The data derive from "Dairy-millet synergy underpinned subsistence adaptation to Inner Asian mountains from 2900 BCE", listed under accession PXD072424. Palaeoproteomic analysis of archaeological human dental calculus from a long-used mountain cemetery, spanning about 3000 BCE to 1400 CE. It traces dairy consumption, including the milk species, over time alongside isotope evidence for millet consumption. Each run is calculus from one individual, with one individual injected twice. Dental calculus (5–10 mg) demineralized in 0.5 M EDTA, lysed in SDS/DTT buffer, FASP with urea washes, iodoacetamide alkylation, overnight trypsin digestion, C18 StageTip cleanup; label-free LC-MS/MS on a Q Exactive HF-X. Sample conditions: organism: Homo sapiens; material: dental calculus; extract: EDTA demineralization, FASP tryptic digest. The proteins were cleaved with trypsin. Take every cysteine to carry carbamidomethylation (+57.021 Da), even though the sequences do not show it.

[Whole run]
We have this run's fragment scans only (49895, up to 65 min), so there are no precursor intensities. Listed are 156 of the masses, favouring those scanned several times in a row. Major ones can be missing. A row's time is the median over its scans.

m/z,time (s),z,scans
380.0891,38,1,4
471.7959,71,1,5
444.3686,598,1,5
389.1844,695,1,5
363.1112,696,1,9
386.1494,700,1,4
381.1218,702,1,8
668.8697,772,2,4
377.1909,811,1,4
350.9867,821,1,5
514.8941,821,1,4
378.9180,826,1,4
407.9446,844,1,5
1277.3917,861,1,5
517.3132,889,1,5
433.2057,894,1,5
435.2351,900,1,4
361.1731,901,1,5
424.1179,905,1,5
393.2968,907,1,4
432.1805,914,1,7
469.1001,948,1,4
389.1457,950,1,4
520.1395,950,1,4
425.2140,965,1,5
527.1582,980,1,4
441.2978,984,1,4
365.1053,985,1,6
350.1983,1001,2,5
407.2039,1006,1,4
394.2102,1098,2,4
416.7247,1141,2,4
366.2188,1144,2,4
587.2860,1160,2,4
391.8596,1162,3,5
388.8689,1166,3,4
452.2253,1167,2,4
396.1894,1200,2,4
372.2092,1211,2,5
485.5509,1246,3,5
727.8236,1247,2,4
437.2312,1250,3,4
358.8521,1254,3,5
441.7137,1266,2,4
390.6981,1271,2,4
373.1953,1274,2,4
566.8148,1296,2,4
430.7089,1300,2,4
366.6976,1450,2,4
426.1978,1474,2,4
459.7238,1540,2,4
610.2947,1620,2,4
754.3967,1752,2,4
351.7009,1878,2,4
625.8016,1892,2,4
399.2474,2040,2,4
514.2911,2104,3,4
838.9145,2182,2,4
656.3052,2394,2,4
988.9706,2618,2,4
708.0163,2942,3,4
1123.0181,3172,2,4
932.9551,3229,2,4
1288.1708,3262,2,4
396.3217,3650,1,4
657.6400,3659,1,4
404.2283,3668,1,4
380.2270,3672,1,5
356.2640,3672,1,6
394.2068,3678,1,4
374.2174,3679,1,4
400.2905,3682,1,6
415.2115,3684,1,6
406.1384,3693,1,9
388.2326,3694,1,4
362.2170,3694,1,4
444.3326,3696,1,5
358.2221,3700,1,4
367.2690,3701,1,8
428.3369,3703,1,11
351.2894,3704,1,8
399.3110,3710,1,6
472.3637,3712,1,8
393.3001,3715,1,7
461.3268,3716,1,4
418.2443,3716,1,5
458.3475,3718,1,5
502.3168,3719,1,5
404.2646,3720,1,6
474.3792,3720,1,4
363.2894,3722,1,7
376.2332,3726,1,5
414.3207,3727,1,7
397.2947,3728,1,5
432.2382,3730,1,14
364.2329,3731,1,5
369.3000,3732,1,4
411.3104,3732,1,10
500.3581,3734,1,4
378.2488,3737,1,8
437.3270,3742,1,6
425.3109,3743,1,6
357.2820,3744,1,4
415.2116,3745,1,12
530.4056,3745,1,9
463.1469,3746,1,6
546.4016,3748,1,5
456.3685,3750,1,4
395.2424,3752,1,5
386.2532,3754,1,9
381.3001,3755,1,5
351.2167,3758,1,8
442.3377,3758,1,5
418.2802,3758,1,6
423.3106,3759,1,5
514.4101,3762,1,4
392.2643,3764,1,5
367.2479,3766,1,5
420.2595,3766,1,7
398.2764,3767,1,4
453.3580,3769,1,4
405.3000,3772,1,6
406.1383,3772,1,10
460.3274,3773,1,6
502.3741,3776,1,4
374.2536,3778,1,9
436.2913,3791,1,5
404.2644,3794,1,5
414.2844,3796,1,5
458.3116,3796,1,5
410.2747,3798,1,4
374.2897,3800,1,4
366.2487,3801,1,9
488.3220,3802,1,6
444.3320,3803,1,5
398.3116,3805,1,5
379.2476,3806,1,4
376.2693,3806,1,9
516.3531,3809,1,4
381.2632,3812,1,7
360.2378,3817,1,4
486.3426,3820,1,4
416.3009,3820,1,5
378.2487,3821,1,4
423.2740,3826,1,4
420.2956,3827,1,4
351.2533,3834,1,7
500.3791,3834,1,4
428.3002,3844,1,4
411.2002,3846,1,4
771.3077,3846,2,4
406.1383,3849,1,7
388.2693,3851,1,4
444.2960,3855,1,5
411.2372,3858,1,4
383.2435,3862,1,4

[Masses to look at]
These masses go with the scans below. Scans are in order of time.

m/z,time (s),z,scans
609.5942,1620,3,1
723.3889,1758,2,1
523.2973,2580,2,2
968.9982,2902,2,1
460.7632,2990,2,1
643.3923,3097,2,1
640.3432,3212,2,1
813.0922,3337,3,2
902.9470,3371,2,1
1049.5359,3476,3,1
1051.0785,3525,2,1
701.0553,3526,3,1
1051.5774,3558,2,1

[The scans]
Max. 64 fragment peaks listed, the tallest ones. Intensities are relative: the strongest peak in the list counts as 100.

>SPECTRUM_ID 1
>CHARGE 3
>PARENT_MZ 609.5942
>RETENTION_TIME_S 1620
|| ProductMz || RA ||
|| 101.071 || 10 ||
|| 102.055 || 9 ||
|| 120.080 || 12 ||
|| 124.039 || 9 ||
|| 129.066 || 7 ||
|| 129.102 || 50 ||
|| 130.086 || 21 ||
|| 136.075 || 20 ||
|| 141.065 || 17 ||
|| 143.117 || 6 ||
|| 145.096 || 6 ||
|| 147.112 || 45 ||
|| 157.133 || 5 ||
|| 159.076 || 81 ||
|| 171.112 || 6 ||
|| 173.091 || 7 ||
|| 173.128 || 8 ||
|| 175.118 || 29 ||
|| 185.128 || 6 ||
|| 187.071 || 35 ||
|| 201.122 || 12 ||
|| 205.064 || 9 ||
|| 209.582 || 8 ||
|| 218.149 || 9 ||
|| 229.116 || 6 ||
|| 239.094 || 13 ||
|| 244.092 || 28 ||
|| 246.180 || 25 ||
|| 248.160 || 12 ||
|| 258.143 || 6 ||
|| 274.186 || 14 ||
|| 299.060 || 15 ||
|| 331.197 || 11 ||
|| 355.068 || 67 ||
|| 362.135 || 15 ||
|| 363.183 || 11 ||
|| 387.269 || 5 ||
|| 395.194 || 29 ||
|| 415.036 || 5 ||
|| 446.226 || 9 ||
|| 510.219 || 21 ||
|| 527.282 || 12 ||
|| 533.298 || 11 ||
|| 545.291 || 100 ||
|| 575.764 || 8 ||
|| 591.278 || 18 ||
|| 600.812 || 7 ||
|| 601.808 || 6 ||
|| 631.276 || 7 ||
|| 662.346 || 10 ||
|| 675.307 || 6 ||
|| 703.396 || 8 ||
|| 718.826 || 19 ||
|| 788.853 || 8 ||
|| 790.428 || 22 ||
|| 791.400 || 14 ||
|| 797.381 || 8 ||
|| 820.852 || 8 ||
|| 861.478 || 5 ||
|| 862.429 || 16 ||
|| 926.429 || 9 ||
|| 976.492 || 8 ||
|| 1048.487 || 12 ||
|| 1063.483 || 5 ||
Match: DAGM[Oxidation]SAQSHEYCVEVK
Reliability: firm
Explained peaks: 147.11: y1 | 246.18: y2 | 797.38: y6 | 926.43: y7 | 1063.48: y8 | 575.76: y9^2 | 675.31: y11^2 | 718.83: y12^2 | 820.85: y14^2 | 187.07: b2 | 244.09: b3 | 129.10: y1-H2O | 130.09: y1-NH3 | 631.28: y10-NH3^2 | 788.85: y14-CH4SO^2 | 159.08: a2 | 101.07: imm Q | 102.06: imm E | 136.08: imm Y

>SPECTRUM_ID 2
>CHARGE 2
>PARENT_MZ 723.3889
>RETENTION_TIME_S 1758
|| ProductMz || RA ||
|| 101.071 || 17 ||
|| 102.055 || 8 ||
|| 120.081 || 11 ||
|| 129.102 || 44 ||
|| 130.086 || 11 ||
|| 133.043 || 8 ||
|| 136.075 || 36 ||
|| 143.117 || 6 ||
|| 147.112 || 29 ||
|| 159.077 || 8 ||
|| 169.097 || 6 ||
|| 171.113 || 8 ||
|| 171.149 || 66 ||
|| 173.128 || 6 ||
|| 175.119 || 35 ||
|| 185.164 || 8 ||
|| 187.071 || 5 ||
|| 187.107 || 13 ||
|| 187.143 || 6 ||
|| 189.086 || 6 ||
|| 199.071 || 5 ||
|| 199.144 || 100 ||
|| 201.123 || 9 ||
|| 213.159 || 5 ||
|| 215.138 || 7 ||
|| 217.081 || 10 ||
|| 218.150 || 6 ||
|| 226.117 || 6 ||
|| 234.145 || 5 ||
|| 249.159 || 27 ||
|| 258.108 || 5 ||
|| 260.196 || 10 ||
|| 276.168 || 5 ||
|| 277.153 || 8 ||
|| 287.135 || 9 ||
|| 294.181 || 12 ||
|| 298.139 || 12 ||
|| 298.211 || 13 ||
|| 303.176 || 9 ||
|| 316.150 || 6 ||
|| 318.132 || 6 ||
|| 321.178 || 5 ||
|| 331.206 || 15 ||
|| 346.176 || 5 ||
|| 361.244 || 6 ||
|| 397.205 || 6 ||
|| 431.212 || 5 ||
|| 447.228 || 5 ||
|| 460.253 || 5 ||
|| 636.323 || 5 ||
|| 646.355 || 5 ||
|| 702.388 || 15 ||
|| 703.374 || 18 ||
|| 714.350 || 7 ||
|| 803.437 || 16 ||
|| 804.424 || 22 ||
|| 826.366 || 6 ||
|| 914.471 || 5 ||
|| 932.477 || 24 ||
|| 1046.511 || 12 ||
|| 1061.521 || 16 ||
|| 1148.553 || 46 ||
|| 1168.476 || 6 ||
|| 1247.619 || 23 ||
Match: VVVSEQTGSVQ[Deamidated]GVR
Reliability: good
Explained peaks: 175.12: y1 | 331.21: y3 | 460.25: y4 | 646.36: y6 | 703.37: y7 | 804.42: y8 | 932.48: y9 | 1061.52: y10 | 1148.55: y11 | 1247.62: y12 | 199.14: b2 | 298.21: b3 | 914.47: y9-H2O | 171.15: a2 | 159.08: TG internal | 169.10: VS-H2O internal | 187.07: Q[Deamidated]G internal | 187.11: VS internal | 189.09: SE-CO internal | 199.07: SE-H2O internal | 217.08: SE internal | 258.11: EQ internal | 287.14: QTG internal | 298.14: VSE-H2O internal | 316.15: VSE internal | 101.07: imm Q | 102.06: imm E

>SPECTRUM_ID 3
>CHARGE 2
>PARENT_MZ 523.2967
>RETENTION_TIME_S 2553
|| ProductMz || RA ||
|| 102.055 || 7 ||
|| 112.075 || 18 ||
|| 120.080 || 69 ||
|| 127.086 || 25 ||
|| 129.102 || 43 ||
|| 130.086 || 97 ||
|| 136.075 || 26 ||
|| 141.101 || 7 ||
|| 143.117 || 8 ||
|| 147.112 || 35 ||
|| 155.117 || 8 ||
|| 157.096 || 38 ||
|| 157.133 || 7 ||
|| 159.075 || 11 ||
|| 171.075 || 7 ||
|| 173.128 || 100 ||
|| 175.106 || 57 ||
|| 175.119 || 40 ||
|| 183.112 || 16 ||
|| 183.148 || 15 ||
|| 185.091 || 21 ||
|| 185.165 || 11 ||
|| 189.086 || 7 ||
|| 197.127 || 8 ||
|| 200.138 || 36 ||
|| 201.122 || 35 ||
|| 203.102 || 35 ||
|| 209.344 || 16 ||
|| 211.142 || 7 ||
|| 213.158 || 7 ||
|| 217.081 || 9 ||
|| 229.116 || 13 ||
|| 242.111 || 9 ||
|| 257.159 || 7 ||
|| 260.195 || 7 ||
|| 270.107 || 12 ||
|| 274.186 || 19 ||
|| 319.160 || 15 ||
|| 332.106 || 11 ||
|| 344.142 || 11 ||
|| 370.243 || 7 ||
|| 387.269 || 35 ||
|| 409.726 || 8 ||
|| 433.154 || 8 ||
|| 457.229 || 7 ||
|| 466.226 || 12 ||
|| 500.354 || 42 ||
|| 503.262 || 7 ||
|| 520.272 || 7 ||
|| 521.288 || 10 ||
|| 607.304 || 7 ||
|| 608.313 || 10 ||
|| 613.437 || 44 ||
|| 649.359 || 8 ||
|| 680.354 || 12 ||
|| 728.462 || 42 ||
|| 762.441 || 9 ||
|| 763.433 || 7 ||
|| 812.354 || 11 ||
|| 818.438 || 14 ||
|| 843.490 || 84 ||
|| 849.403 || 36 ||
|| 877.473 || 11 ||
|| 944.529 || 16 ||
Match: TTN[Deamidated]DLLLVR
Reliability: firm
Explained peaks: 175.12: y1 | 274.19: y2 | 387.27: y3 | 500.35: y4 | 613.44: y5 | 728.46: y6 | 843.49: y7 | 944.53: y8 | 203.10: b2 | 433.15: b4 | 257.16: y2-NH3 | 370.24: y3-NH3 | 185.09: b2-H2O | 175.11: a2 | 332.11: TN[Deamidated]D internal | 344.14: N[Deamidated]DL internal | 457.23: N[Deamidated]DLL internal

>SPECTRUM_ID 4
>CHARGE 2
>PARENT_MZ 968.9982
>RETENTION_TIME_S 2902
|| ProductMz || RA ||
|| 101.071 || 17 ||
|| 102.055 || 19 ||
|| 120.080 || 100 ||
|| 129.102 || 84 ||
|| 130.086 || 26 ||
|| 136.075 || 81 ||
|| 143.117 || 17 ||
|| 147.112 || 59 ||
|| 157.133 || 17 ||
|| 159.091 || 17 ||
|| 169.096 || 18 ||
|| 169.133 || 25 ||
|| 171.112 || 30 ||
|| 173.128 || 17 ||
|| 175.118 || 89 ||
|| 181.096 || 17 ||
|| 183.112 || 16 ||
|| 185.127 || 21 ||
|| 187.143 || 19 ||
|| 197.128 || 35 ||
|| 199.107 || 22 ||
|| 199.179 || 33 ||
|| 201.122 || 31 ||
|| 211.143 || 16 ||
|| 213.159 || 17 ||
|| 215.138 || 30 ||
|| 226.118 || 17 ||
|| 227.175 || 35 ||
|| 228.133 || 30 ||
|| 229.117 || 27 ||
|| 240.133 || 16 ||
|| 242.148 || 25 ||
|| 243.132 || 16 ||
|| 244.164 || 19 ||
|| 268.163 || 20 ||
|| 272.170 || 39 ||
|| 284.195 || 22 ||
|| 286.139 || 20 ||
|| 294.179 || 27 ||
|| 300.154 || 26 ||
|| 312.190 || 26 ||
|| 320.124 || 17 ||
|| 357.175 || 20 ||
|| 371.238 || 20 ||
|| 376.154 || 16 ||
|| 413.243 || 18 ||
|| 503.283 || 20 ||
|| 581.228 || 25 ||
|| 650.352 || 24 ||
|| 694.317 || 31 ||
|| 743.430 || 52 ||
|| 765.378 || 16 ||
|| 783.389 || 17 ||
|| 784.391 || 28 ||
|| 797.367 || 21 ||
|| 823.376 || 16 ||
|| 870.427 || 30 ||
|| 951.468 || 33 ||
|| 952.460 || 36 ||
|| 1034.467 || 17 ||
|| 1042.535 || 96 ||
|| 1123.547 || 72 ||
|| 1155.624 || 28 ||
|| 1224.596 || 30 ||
Match: ILLDAWTPQNPNSDVPR with an M+1 precursor
Reliability: fair
Explained peaks: 175.12: y1 | 272.17: y2 | 371.24: y3 | 784.39: y7 | 1123.55: y10 | 1224.60: y11 | 227.18: b2 | 199.18: a2 | 101.07: imm Q | 159.09: imm W

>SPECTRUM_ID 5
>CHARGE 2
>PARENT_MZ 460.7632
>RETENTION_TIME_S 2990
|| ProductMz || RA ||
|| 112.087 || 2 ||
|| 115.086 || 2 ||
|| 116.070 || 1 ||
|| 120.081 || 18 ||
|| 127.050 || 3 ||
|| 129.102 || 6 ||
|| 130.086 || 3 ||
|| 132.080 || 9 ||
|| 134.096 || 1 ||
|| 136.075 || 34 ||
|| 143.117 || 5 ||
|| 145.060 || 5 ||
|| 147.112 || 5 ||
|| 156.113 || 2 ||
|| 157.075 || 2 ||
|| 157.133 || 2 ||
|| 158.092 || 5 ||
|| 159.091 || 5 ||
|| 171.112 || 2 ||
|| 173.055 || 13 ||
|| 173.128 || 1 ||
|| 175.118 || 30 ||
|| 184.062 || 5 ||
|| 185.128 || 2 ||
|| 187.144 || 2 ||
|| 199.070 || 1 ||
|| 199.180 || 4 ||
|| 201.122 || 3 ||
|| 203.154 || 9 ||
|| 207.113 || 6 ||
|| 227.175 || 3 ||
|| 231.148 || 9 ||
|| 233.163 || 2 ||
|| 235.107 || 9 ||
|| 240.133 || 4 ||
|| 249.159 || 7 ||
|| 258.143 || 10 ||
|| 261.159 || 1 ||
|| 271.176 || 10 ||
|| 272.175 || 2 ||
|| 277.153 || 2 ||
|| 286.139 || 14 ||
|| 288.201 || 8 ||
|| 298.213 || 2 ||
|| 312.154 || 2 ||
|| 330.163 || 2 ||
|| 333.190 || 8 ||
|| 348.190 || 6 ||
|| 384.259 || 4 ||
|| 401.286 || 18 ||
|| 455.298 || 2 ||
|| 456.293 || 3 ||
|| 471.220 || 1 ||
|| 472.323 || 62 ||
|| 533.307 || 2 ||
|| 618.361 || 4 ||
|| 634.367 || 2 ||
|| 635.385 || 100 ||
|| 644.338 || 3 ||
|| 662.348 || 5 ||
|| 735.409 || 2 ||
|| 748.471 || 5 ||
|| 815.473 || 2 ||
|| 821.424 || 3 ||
Match: DGLYALLR
Reliability: firm
Explained peaks: 175.12: y1 | 288.20: y2 | 401.29: y3 | 472.32: y4 | 635.39: y5 | 748.47: y6 | 173.06: b2 | 286.14: b3 | 158.09: y1-NH3 | 271.18: y2-NH3 | 384.26: y3-NH3 | 455.30: y4-NH3 | 618.36: y5-NH3 | 145.06: a2 | 258.14: a3 | 143.12: GL-CO internal | 157.13: AL-CO internal | 171.11: GL internal | 185.13: AL internal | 199.18: LL-CO internal | 207.11: YA-CO internal | 227.18: LL internal | 235.11: YA internal | 249.16: LY-CO internal | 277.15: LY internal | 298.21: ALL internal | 348.19: LYA internal | 112.09: imm R-NH3 | 136.08: imm Y

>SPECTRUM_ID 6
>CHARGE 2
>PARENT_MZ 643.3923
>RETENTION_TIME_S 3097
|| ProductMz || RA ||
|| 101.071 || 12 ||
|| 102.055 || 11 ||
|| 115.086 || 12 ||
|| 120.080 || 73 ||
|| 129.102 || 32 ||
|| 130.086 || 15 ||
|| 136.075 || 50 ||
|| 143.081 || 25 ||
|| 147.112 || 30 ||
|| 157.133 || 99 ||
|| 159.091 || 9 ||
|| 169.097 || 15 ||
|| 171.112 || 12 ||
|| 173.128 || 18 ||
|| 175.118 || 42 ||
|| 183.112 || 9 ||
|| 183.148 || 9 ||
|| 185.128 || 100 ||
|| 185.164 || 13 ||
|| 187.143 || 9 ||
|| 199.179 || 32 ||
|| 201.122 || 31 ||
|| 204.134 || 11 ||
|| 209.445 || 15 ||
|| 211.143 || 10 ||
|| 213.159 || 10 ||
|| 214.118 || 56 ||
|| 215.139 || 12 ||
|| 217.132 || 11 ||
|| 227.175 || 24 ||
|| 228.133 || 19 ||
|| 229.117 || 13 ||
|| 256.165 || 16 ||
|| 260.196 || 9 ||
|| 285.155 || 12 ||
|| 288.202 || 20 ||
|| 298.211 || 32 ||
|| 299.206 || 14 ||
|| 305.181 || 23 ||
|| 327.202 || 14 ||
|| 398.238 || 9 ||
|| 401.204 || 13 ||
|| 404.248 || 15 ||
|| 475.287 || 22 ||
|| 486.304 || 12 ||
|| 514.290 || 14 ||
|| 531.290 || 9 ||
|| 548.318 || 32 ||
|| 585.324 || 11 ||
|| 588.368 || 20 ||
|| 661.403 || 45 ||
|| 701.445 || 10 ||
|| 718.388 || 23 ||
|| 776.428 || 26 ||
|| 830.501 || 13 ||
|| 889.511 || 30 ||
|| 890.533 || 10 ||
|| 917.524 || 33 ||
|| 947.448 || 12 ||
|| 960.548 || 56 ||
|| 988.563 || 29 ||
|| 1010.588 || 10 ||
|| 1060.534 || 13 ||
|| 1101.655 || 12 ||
Match: ALLASEIIAVTGK
Reliability: firm
Explained peaks: 147.11: y1 | 204.13: y2 | 305.18: y3 | 404.25: y4 | 475.29: y5 | 588.37: y6 | 701.45: y7 | 830.50: y8 | 917.52: y9 | 988.56: y10 | 1101.66: y11 | 185.13: b2 | 298.21: b3 | 585.32: b6 | 129.10: y1-H2O | 130.09: y1-NH3 | 157.13: a2 | 401.20: LASE internal | 102.06: imm E

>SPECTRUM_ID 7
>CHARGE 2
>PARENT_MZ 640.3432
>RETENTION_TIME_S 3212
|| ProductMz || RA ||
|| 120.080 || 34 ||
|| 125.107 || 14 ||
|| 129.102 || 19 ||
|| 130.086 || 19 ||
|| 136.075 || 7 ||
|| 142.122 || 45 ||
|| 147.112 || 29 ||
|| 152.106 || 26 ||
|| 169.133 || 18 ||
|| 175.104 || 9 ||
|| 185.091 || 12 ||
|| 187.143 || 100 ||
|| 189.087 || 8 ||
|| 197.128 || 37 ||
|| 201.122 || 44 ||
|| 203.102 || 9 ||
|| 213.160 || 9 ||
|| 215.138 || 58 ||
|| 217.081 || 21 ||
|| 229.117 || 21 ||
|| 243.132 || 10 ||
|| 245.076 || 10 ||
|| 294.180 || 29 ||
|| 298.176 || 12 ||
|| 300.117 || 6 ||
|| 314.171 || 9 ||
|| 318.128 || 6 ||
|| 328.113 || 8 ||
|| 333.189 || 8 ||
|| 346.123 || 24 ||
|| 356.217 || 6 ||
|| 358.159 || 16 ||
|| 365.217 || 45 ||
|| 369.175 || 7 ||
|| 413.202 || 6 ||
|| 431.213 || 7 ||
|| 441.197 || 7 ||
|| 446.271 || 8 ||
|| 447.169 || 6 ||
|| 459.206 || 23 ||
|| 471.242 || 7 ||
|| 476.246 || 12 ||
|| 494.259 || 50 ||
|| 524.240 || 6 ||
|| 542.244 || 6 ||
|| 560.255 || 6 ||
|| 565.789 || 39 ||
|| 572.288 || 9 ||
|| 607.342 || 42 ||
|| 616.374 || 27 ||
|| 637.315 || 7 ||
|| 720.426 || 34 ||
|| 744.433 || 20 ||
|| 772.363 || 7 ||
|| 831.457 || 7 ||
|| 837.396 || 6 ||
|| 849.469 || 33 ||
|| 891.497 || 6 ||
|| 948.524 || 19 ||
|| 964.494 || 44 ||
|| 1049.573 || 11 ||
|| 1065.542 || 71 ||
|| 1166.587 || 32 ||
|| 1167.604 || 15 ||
Match: LTTDELIEAFK
Reliability: firm
Explained peaks: 147.11: y1 | 294.18: y2 | 365.22: y3 | 494.26: y4 | 607.34: y5 | 720.43: y6 | 849.47: y7 | 964.49: y8 | 1065.54: y9 | 1166.59: y10 | 215.14: b2 | 431.21: b4 | 560.26: b5 | 129.10: y1-H2O | 130.09: y1-NH3 | 476.25: y4-H2O | 831.46: y7-H2O | 197.13: b2-H2O | 298.18: b3-H2O | 413.20: b4-H2O | 542.24: b5-H2O | 187.14: a2 | 185.09: TT-H2O internal | 189.09: TD-CO internal | 203.10: TT internal | 217.08: TD internal | 243.13: EL internal | 245.08: DE internal | 300.12: TTD-H2O internal | 314.17: IEA internal | 318.13: TTD internal | 328.11: TDE-H2O internal | 346.12: TDE internal | 356.22: ELI internal | 358.16: DEL internal | 447.17: TTDE internal | 459.21: TDEL internal | 471.24: DELI internal | 120.08: imm F

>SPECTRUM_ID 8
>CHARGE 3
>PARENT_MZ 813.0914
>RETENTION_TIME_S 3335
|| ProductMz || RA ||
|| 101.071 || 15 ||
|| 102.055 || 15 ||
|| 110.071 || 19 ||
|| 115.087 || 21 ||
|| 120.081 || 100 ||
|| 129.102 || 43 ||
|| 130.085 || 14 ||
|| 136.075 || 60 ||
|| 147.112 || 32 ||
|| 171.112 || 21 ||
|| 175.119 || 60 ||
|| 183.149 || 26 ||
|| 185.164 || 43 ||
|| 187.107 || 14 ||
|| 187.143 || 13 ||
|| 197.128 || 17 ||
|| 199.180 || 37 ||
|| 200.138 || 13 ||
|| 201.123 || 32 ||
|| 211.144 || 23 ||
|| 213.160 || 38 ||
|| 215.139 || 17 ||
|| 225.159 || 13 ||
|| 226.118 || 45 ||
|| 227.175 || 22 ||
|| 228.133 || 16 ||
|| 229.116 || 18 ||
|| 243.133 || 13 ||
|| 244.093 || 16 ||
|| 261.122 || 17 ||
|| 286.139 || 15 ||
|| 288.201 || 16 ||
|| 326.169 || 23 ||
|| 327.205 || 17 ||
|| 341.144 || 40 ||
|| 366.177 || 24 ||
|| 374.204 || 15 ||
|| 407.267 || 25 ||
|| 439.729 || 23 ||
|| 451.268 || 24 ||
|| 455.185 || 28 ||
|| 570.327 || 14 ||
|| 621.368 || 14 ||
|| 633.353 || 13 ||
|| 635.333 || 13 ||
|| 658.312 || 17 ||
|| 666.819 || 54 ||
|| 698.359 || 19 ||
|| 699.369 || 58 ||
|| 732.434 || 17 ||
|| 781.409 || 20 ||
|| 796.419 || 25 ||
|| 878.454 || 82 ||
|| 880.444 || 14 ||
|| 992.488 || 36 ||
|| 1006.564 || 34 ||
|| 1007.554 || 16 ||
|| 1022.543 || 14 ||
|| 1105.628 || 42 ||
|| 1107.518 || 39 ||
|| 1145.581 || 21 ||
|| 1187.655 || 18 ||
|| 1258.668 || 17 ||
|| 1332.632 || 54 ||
Match: AVQ[Deamidated]ESAAQLSMTLKVQEYPTLK with an M+1 precursor
Reliability: speculative
Alternative assignments: AVQ[Deamidated]ESAAQ[Deamidated]LSMTLKVQEYPTLK - speculative; AVQESAAQ[Deamidated]LSMTLKVQEYPTLK with an M+1 precursor - speculative
Deamidation and a 13C precursor both add about 1 Da.
Explained peaks, taking the likeliest candidate: 147.11: y1 | 621.37: y5 | 878.45: y7 | 439.73: y7^2 | 1105.63: y9 | 171.11: b2 | 658.31: b7 | 1145.58: b21^2 | 129.10: y1-H2O | 130.09: y1-NH3 | 101.07: imm Q | 102.06: imm E | 136.08: imm Y

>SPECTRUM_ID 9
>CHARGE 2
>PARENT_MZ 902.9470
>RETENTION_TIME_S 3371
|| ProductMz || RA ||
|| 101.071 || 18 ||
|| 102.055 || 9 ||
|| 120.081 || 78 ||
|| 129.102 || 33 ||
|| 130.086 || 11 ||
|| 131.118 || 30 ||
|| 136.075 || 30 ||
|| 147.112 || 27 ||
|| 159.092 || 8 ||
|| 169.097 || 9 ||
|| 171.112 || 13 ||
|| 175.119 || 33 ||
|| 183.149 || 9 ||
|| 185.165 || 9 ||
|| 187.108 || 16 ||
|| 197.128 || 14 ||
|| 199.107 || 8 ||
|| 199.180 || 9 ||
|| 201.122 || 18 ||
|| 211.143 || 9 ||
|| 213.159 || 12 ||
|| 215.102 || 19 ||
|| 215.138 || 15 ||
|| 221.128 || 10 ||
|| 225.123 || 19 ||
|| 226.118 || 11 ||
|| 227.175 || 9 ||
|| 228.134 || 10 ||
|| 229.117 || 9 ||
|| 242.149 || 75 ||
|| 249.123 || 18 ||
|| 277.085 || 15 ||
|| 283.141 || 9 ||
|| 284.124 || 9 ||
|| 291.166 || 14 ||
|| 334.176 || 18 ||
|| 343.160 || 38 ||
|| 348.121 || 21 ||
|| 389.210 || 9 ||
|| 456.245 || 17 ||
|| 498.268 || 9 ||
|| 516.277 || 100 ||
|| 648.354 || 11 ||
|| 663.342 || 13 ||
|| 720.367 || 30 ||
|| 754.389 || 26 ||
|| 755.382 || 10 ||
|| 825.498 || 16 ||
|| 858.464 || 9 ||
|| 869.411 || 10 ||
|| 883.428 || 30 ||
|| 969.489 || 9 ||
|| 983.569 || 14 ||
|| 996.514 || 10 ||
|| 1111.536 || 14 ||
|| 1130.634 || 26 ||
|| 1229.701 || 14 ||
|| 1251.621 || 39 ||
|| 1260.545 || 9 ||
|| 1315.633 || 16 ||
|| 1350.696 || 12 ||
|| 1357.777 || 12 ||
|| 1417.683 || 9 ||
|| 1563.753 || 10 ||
Match: LQFTGFDIYGFPQGSK
Reliability: firm
Explained peaks: 147.11: y1 | 291.17: y3 | 516.28: y5 | 663.34: y6 | 720.37: y7 | 883.43: y8 | 996.51: y9 | 1111.54: y10 | 1315.63: y12 | 1563.75: y14 | 242.15: b2 | 129.10: y1-H2O | 130.09: y1-NH3 | 498.27: y5-H2O | 225.12: b2-NH3 | 201.12: DI-CO internal | 221.13: FT-CO internal | 226.12: PQ internal | 229.12: DI internal | 249.12: FT internal | 283.14: PQG internal | 334.18: IYG internal | 101.07: imm Q | 120.08: imm F | 136.08: imm Y

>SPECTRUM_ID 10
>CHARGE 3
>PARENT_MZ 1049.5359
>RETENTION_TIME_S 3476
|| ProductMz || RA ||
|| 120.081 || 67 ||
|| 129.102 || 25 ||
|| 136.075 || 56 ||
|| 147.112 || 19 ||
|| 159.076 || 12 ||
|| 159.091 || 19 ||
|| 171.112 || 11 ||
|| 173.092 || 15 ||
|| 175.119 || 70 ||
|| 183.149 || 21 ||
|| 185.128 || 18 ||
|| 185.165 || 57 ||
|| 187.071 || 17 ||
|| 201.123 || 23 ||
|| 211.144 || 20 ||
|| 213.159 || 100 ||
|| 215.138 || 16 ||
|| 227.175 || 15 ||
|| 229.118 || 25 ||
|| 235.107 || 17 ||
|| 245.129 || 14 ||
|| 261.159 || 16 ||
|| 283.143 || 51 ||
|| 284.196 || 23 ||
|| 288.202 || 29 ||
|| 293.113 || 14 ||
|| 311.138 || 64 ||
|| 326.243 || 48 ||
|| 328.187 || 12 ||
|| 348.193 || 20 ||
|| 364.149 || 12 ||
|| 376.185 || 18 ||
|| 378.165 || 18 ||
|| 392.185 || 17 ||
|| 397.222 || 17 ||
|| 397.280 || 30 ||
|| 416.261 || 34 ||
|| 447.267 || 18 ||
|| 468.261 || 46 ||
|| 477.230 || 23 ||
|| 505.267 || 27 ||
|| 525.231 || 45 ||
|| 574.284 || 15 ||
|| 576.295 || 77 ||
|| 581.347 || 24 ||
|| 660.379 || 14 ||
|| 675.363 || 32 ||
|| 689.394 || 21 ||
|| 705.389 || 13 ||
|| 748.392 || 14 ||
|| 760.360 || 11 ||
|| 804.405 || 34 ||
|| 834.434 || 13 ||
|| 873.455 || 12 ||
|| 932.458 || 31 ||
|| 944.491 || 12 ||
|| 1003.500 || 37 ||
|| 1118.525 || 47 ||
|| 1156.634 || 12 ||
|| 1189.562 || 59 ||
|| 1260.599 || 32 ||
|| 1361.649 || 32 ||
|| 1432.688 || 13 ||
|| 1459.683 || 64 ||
Match: IVIAYEPIWAIGTGETATAADAQEVCGAIR
Reliability: firm
Explained peaks: 175.12: y1 | 288.20: y2 | 416.26: y4 | 576.30: y5 | 675.36: y6 | 804.41: y7 | 932.46: y8 | 1003.50: y9 | 1118.53: y10 | 1189.56: y11 | 1260.60: y12 | 1361.65: y13 | 1432.69: y14 | 213.16: b2 | 326.24: b3 | 397.28: b4 | 689.39: b6 | 1156.63: b10 | 185.17: a2 | 159.08: GT internal | 171.11: IG internal | 173.09: TA internal | 183.15: PI-CO internal | 185.13: IA internal | 187.07: GE internal | 201.12: EV-CO internal | 211.14: PI internal | 229.12: EV internal | 235.11: AY internal | 284.20: VIA internal | 293.11: YE internal | 348.19: IAY internal | 364.15: AYE internal | 397.22: PIW internal | 468.26: PIWA internal | 581.35: PIWAI internal | 136.08: imm Y | 159.09: imm W

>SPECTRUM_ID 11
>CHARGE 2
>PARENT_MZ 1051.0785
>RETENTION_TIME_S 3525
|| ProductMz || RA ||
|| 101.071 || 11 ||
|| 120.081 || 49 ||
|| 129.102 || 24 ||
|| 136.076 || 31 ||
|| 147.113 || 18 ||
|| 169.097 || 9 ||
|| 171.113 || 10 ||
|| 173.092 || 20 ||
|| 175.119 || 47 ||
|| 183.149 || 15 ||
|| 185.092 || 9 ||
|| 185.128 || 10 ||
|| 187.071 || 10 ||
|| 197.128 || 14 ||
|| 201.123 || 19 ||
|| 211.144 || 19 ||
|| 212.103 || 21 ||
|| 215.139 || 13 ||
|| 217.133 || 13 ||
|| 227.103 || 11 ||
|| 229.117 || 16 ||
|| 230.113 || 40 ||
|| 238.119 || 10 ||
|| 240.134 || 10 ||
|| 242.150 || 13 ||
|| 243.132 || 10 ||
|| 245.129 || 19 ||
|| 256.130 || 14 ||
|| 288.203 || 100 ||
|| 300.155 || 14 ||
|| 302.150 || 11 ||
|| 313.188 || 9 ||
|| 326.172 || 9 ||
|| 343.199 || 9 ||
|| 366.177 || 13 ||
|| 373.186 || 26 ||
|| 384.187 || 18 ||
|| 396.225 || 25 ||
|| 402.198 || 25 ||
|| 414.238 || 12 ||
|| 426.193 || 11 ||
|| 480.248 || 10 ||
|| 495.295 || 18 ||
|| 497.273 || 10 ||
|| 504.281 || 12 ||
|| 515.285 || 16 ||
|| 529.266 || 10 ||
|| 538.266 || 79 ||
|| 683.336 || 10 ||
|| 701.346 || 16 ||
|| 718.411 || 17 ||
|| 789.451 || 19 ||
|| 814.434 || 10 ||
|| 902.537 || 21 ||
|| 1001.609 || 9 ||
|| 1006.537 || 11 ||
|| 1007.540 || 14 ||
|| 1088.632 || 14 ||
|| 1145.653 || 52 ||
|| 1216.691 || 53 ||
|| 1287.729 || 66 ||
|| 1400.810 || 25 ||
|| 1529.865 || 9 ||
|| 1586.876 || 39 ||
Match: ATTQIGEIAAGSVLATITDIR
Reliability: firm
Explained peaks: 175.12: y1 | 288.20: y2 | 504.28: y4 | 718.41: y6 | 789.45: y7 | 902.54: y8 | 1001.61: y9 | 1088.63: y10 | 1145.65: y11 | 1216.69: y12 | 1287.73: y13 | 1400.81: y14 | 1529.87: y15 | 1586.88: y16 | 173.09: b2 | 402.20: b4 | 515.29: b5 | 701.35: b7 | 814.43: b8 | 256.13: b3-H2O | 384.19: b4-H2O | 497.27: b5-H2O | 683.34: b7-H2O | 171.11: IG internal | 185.13: IA internal | 187.07: GE internal | 197.13: TI-H2O internal | 201.12: DI-CO internal | 212.10: TQ-H2O internal | 215.14: TI internal | 229.12: DI internal | 230.11: TQ internal | 242.15: QI internal | 243.13: EI internal | 300.16: IGE internal | 313.19: IAAG internal | 343.20: TQI internal | 101.07: imm Q

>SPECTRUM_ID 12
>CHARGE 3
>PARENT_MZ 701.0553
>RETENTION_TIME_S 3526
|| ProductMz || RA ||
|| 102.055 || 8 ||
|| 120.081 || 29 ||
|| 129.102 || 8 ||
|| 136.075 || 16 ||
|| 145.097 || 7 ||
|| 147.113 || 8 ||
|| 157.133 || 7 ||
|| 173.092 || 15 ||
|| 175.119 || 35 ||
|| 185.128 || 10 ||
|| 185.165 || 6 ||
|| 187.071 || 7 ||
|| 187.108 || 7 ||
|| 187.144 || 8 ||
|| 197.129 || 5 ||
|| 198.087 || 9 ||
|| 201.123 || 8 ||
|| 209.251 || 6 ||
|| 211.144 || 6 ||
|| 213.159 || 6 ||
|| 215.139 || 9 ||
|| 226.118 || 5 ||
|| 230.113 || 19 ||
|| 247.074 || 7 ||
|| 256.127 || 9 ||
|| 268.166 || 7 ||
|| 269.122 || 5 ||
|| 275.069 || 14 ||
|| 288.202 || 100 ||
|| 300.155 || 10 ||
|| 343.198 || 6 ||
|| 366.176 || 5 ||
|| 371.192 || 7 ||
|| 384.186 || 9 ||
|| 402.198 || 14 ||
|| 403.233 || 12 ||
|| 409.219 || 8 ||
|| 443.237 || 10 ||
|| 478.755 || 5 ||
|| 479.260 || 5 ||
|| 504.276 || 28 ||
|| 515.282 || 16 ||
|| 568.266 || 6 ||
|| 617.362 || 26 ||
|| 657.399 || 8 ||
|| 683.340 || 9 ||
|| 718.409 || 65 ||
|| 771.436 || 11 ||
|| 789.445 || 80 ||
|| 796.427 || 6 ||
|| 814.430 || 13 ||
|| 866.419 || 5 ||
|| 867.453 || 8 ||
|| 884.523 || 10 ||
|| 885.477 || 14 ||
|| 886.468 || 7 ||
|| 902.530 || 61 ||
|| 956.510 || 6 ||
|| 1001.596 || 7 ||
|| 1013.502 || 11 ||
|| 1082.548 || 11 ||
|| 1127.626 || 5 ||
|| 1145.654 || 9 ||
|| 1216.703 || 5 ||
The same neutral mass as scan 11, in a different charge state and at about the same time. Shared peaks include scan 11's y1, y2, y4, y6, y7, y8, y9 and y11.
Match: ATTQIGEIAAGSVLATITDIR
Reliability: firm
Explained peaks: 175.12: y1 | 288.20: y2 | 403.23: y3 | 504.28: y4 | 617.36: y5 | 718.41: y6 | 789.45: y7 | 902.53: y8 | 1001.60: y9 | 1145.65: y11 | 173.09: b2 | 402.20: b4 | 515.28: b5 | 814.43: b8 | 956.51: b10 | 771.44: y7-H2O | 884.52: y8-H2O | 256.13: b3-H2O | 384.19: b4-H2O | 683.34: b7-H2O | 796.43: b8-H2O | 867.45: b9-H2O | 1082.55: b12-H2O | 145.10: a2 | 157.13: IA-CO internal | 185.13: IA internal | 185.17: VL-CO internal | 187.07: GE internal | 187.11: SV internal | 187.14: TI-CO internal | 197.13: TI-H2O internal | 213.16: VL internal | 215.14: TI internal | 230.11: TQ internal | 300.16: IGE internal | 343.20: TQI internal | 371.19: GEIA internal | 102.06: imm E

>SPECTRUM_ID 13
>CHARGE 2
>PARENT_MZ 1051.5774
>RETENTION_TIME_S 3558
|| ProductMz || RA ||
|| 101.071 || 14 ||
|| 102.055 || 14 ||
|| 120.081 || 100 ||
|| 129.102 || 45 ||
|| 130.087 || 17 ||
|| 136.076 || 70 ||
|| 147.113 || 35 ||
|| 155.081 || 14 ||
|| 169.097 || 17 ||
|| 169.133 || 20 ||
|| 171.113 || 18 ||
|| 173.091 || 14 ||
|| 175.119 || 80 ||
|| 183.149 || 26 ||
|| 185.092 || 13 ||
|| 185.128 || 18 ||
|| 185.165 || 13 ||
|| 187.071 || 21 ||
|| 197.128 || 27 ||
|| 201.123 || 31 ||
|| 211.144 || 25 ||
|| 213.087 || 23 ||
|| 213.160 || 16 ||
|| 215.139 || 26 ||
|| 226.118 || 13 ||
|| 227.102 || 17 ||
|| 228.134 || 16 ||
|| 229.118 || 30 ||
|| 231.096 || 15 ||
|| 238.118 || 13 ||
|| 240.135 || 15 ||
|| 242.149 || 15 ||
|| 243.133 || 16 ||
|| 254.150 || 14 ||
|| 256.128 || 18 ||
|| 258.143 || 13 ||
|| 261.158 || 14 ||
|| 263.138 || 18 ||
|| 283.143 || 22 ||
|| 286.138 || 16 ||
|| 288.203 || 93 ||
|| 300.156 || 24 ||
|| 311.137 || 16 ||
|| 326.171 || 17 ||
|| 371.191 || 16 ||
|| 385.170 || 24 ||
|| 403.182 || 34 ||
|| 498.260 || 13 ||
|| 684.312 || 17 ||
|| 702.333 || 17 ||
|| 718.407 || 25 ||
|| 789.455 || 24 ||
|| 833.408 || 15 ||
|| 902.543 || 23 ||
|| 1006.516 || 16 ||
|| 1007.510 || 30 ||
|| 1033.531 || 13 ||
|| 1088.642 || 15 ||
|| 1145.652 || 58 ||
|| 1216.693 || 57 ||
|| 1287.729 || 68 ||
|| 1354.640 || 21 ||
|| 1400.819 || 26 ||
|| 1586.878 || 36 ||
Compared with scan 12, this peptide measures about 1.00 Da heavier. Shared peaks include scan 12's b2, y1, y2, y6, y7, y8 and y11.
Match: ATTQ[Deamidated]IGEIAAGSVLATITDIR
Reliability: firm
Explained peaks: 175.12: y1 | 288.20: y2 | 718.41: y6 | 789.46: y7 | 902.54: y8 | 1088.64: y10 | 1145.65: y11 | 1216.69: y12 | 1287.73: y13 | 1400.82: y14 | 1586.88: y16 | 173.09: b2 | 403.18: b4 | 702.33: b7 | 155.08: b2-H2O | 256.13: b3-H2O | 385.17: b4-H2O | 498.26: b5-H2O | 684.31: b7-H2O | 300.16: Q[Deamidated]IG internal | 371.19: GEIA internal | 102.06: imm E

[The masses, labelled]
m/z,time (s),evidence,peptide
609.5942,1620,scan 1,DAGM[Oxidation]SAQSHEYCVEVK
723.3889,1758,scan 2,VVVSEQTGSVQ[Deamidated]GVR
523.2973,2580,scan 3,TTN[Deamidated]DLLLVR
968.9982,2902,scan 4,ILLDAWTPQNPNSDVPR with an M+1 precursor (uncertain)
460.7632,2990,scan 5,DGLYALLR
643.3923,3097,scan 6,ALLASEIIAVTGK
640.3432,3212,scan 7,LTTDELIEAFK
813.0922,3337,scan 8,AVQ[Deamidated]ESAAQLSMTLKVQEYPTLK with an M+1 precursor (only a guess)
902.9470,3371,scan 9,LQFTGFDIYGFPQGSK
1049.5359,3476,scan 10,IVIAYEPIWAIGTGETATAADAQEVCGAIR
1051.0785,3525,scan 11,ATTQIGEIAAGSVLATITDIR
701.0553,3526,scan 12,ATTQIGEIAAGSVLATITDIR
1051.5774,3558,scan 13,ATTQ[Deamidated]IGEIAAGSVLATITDIR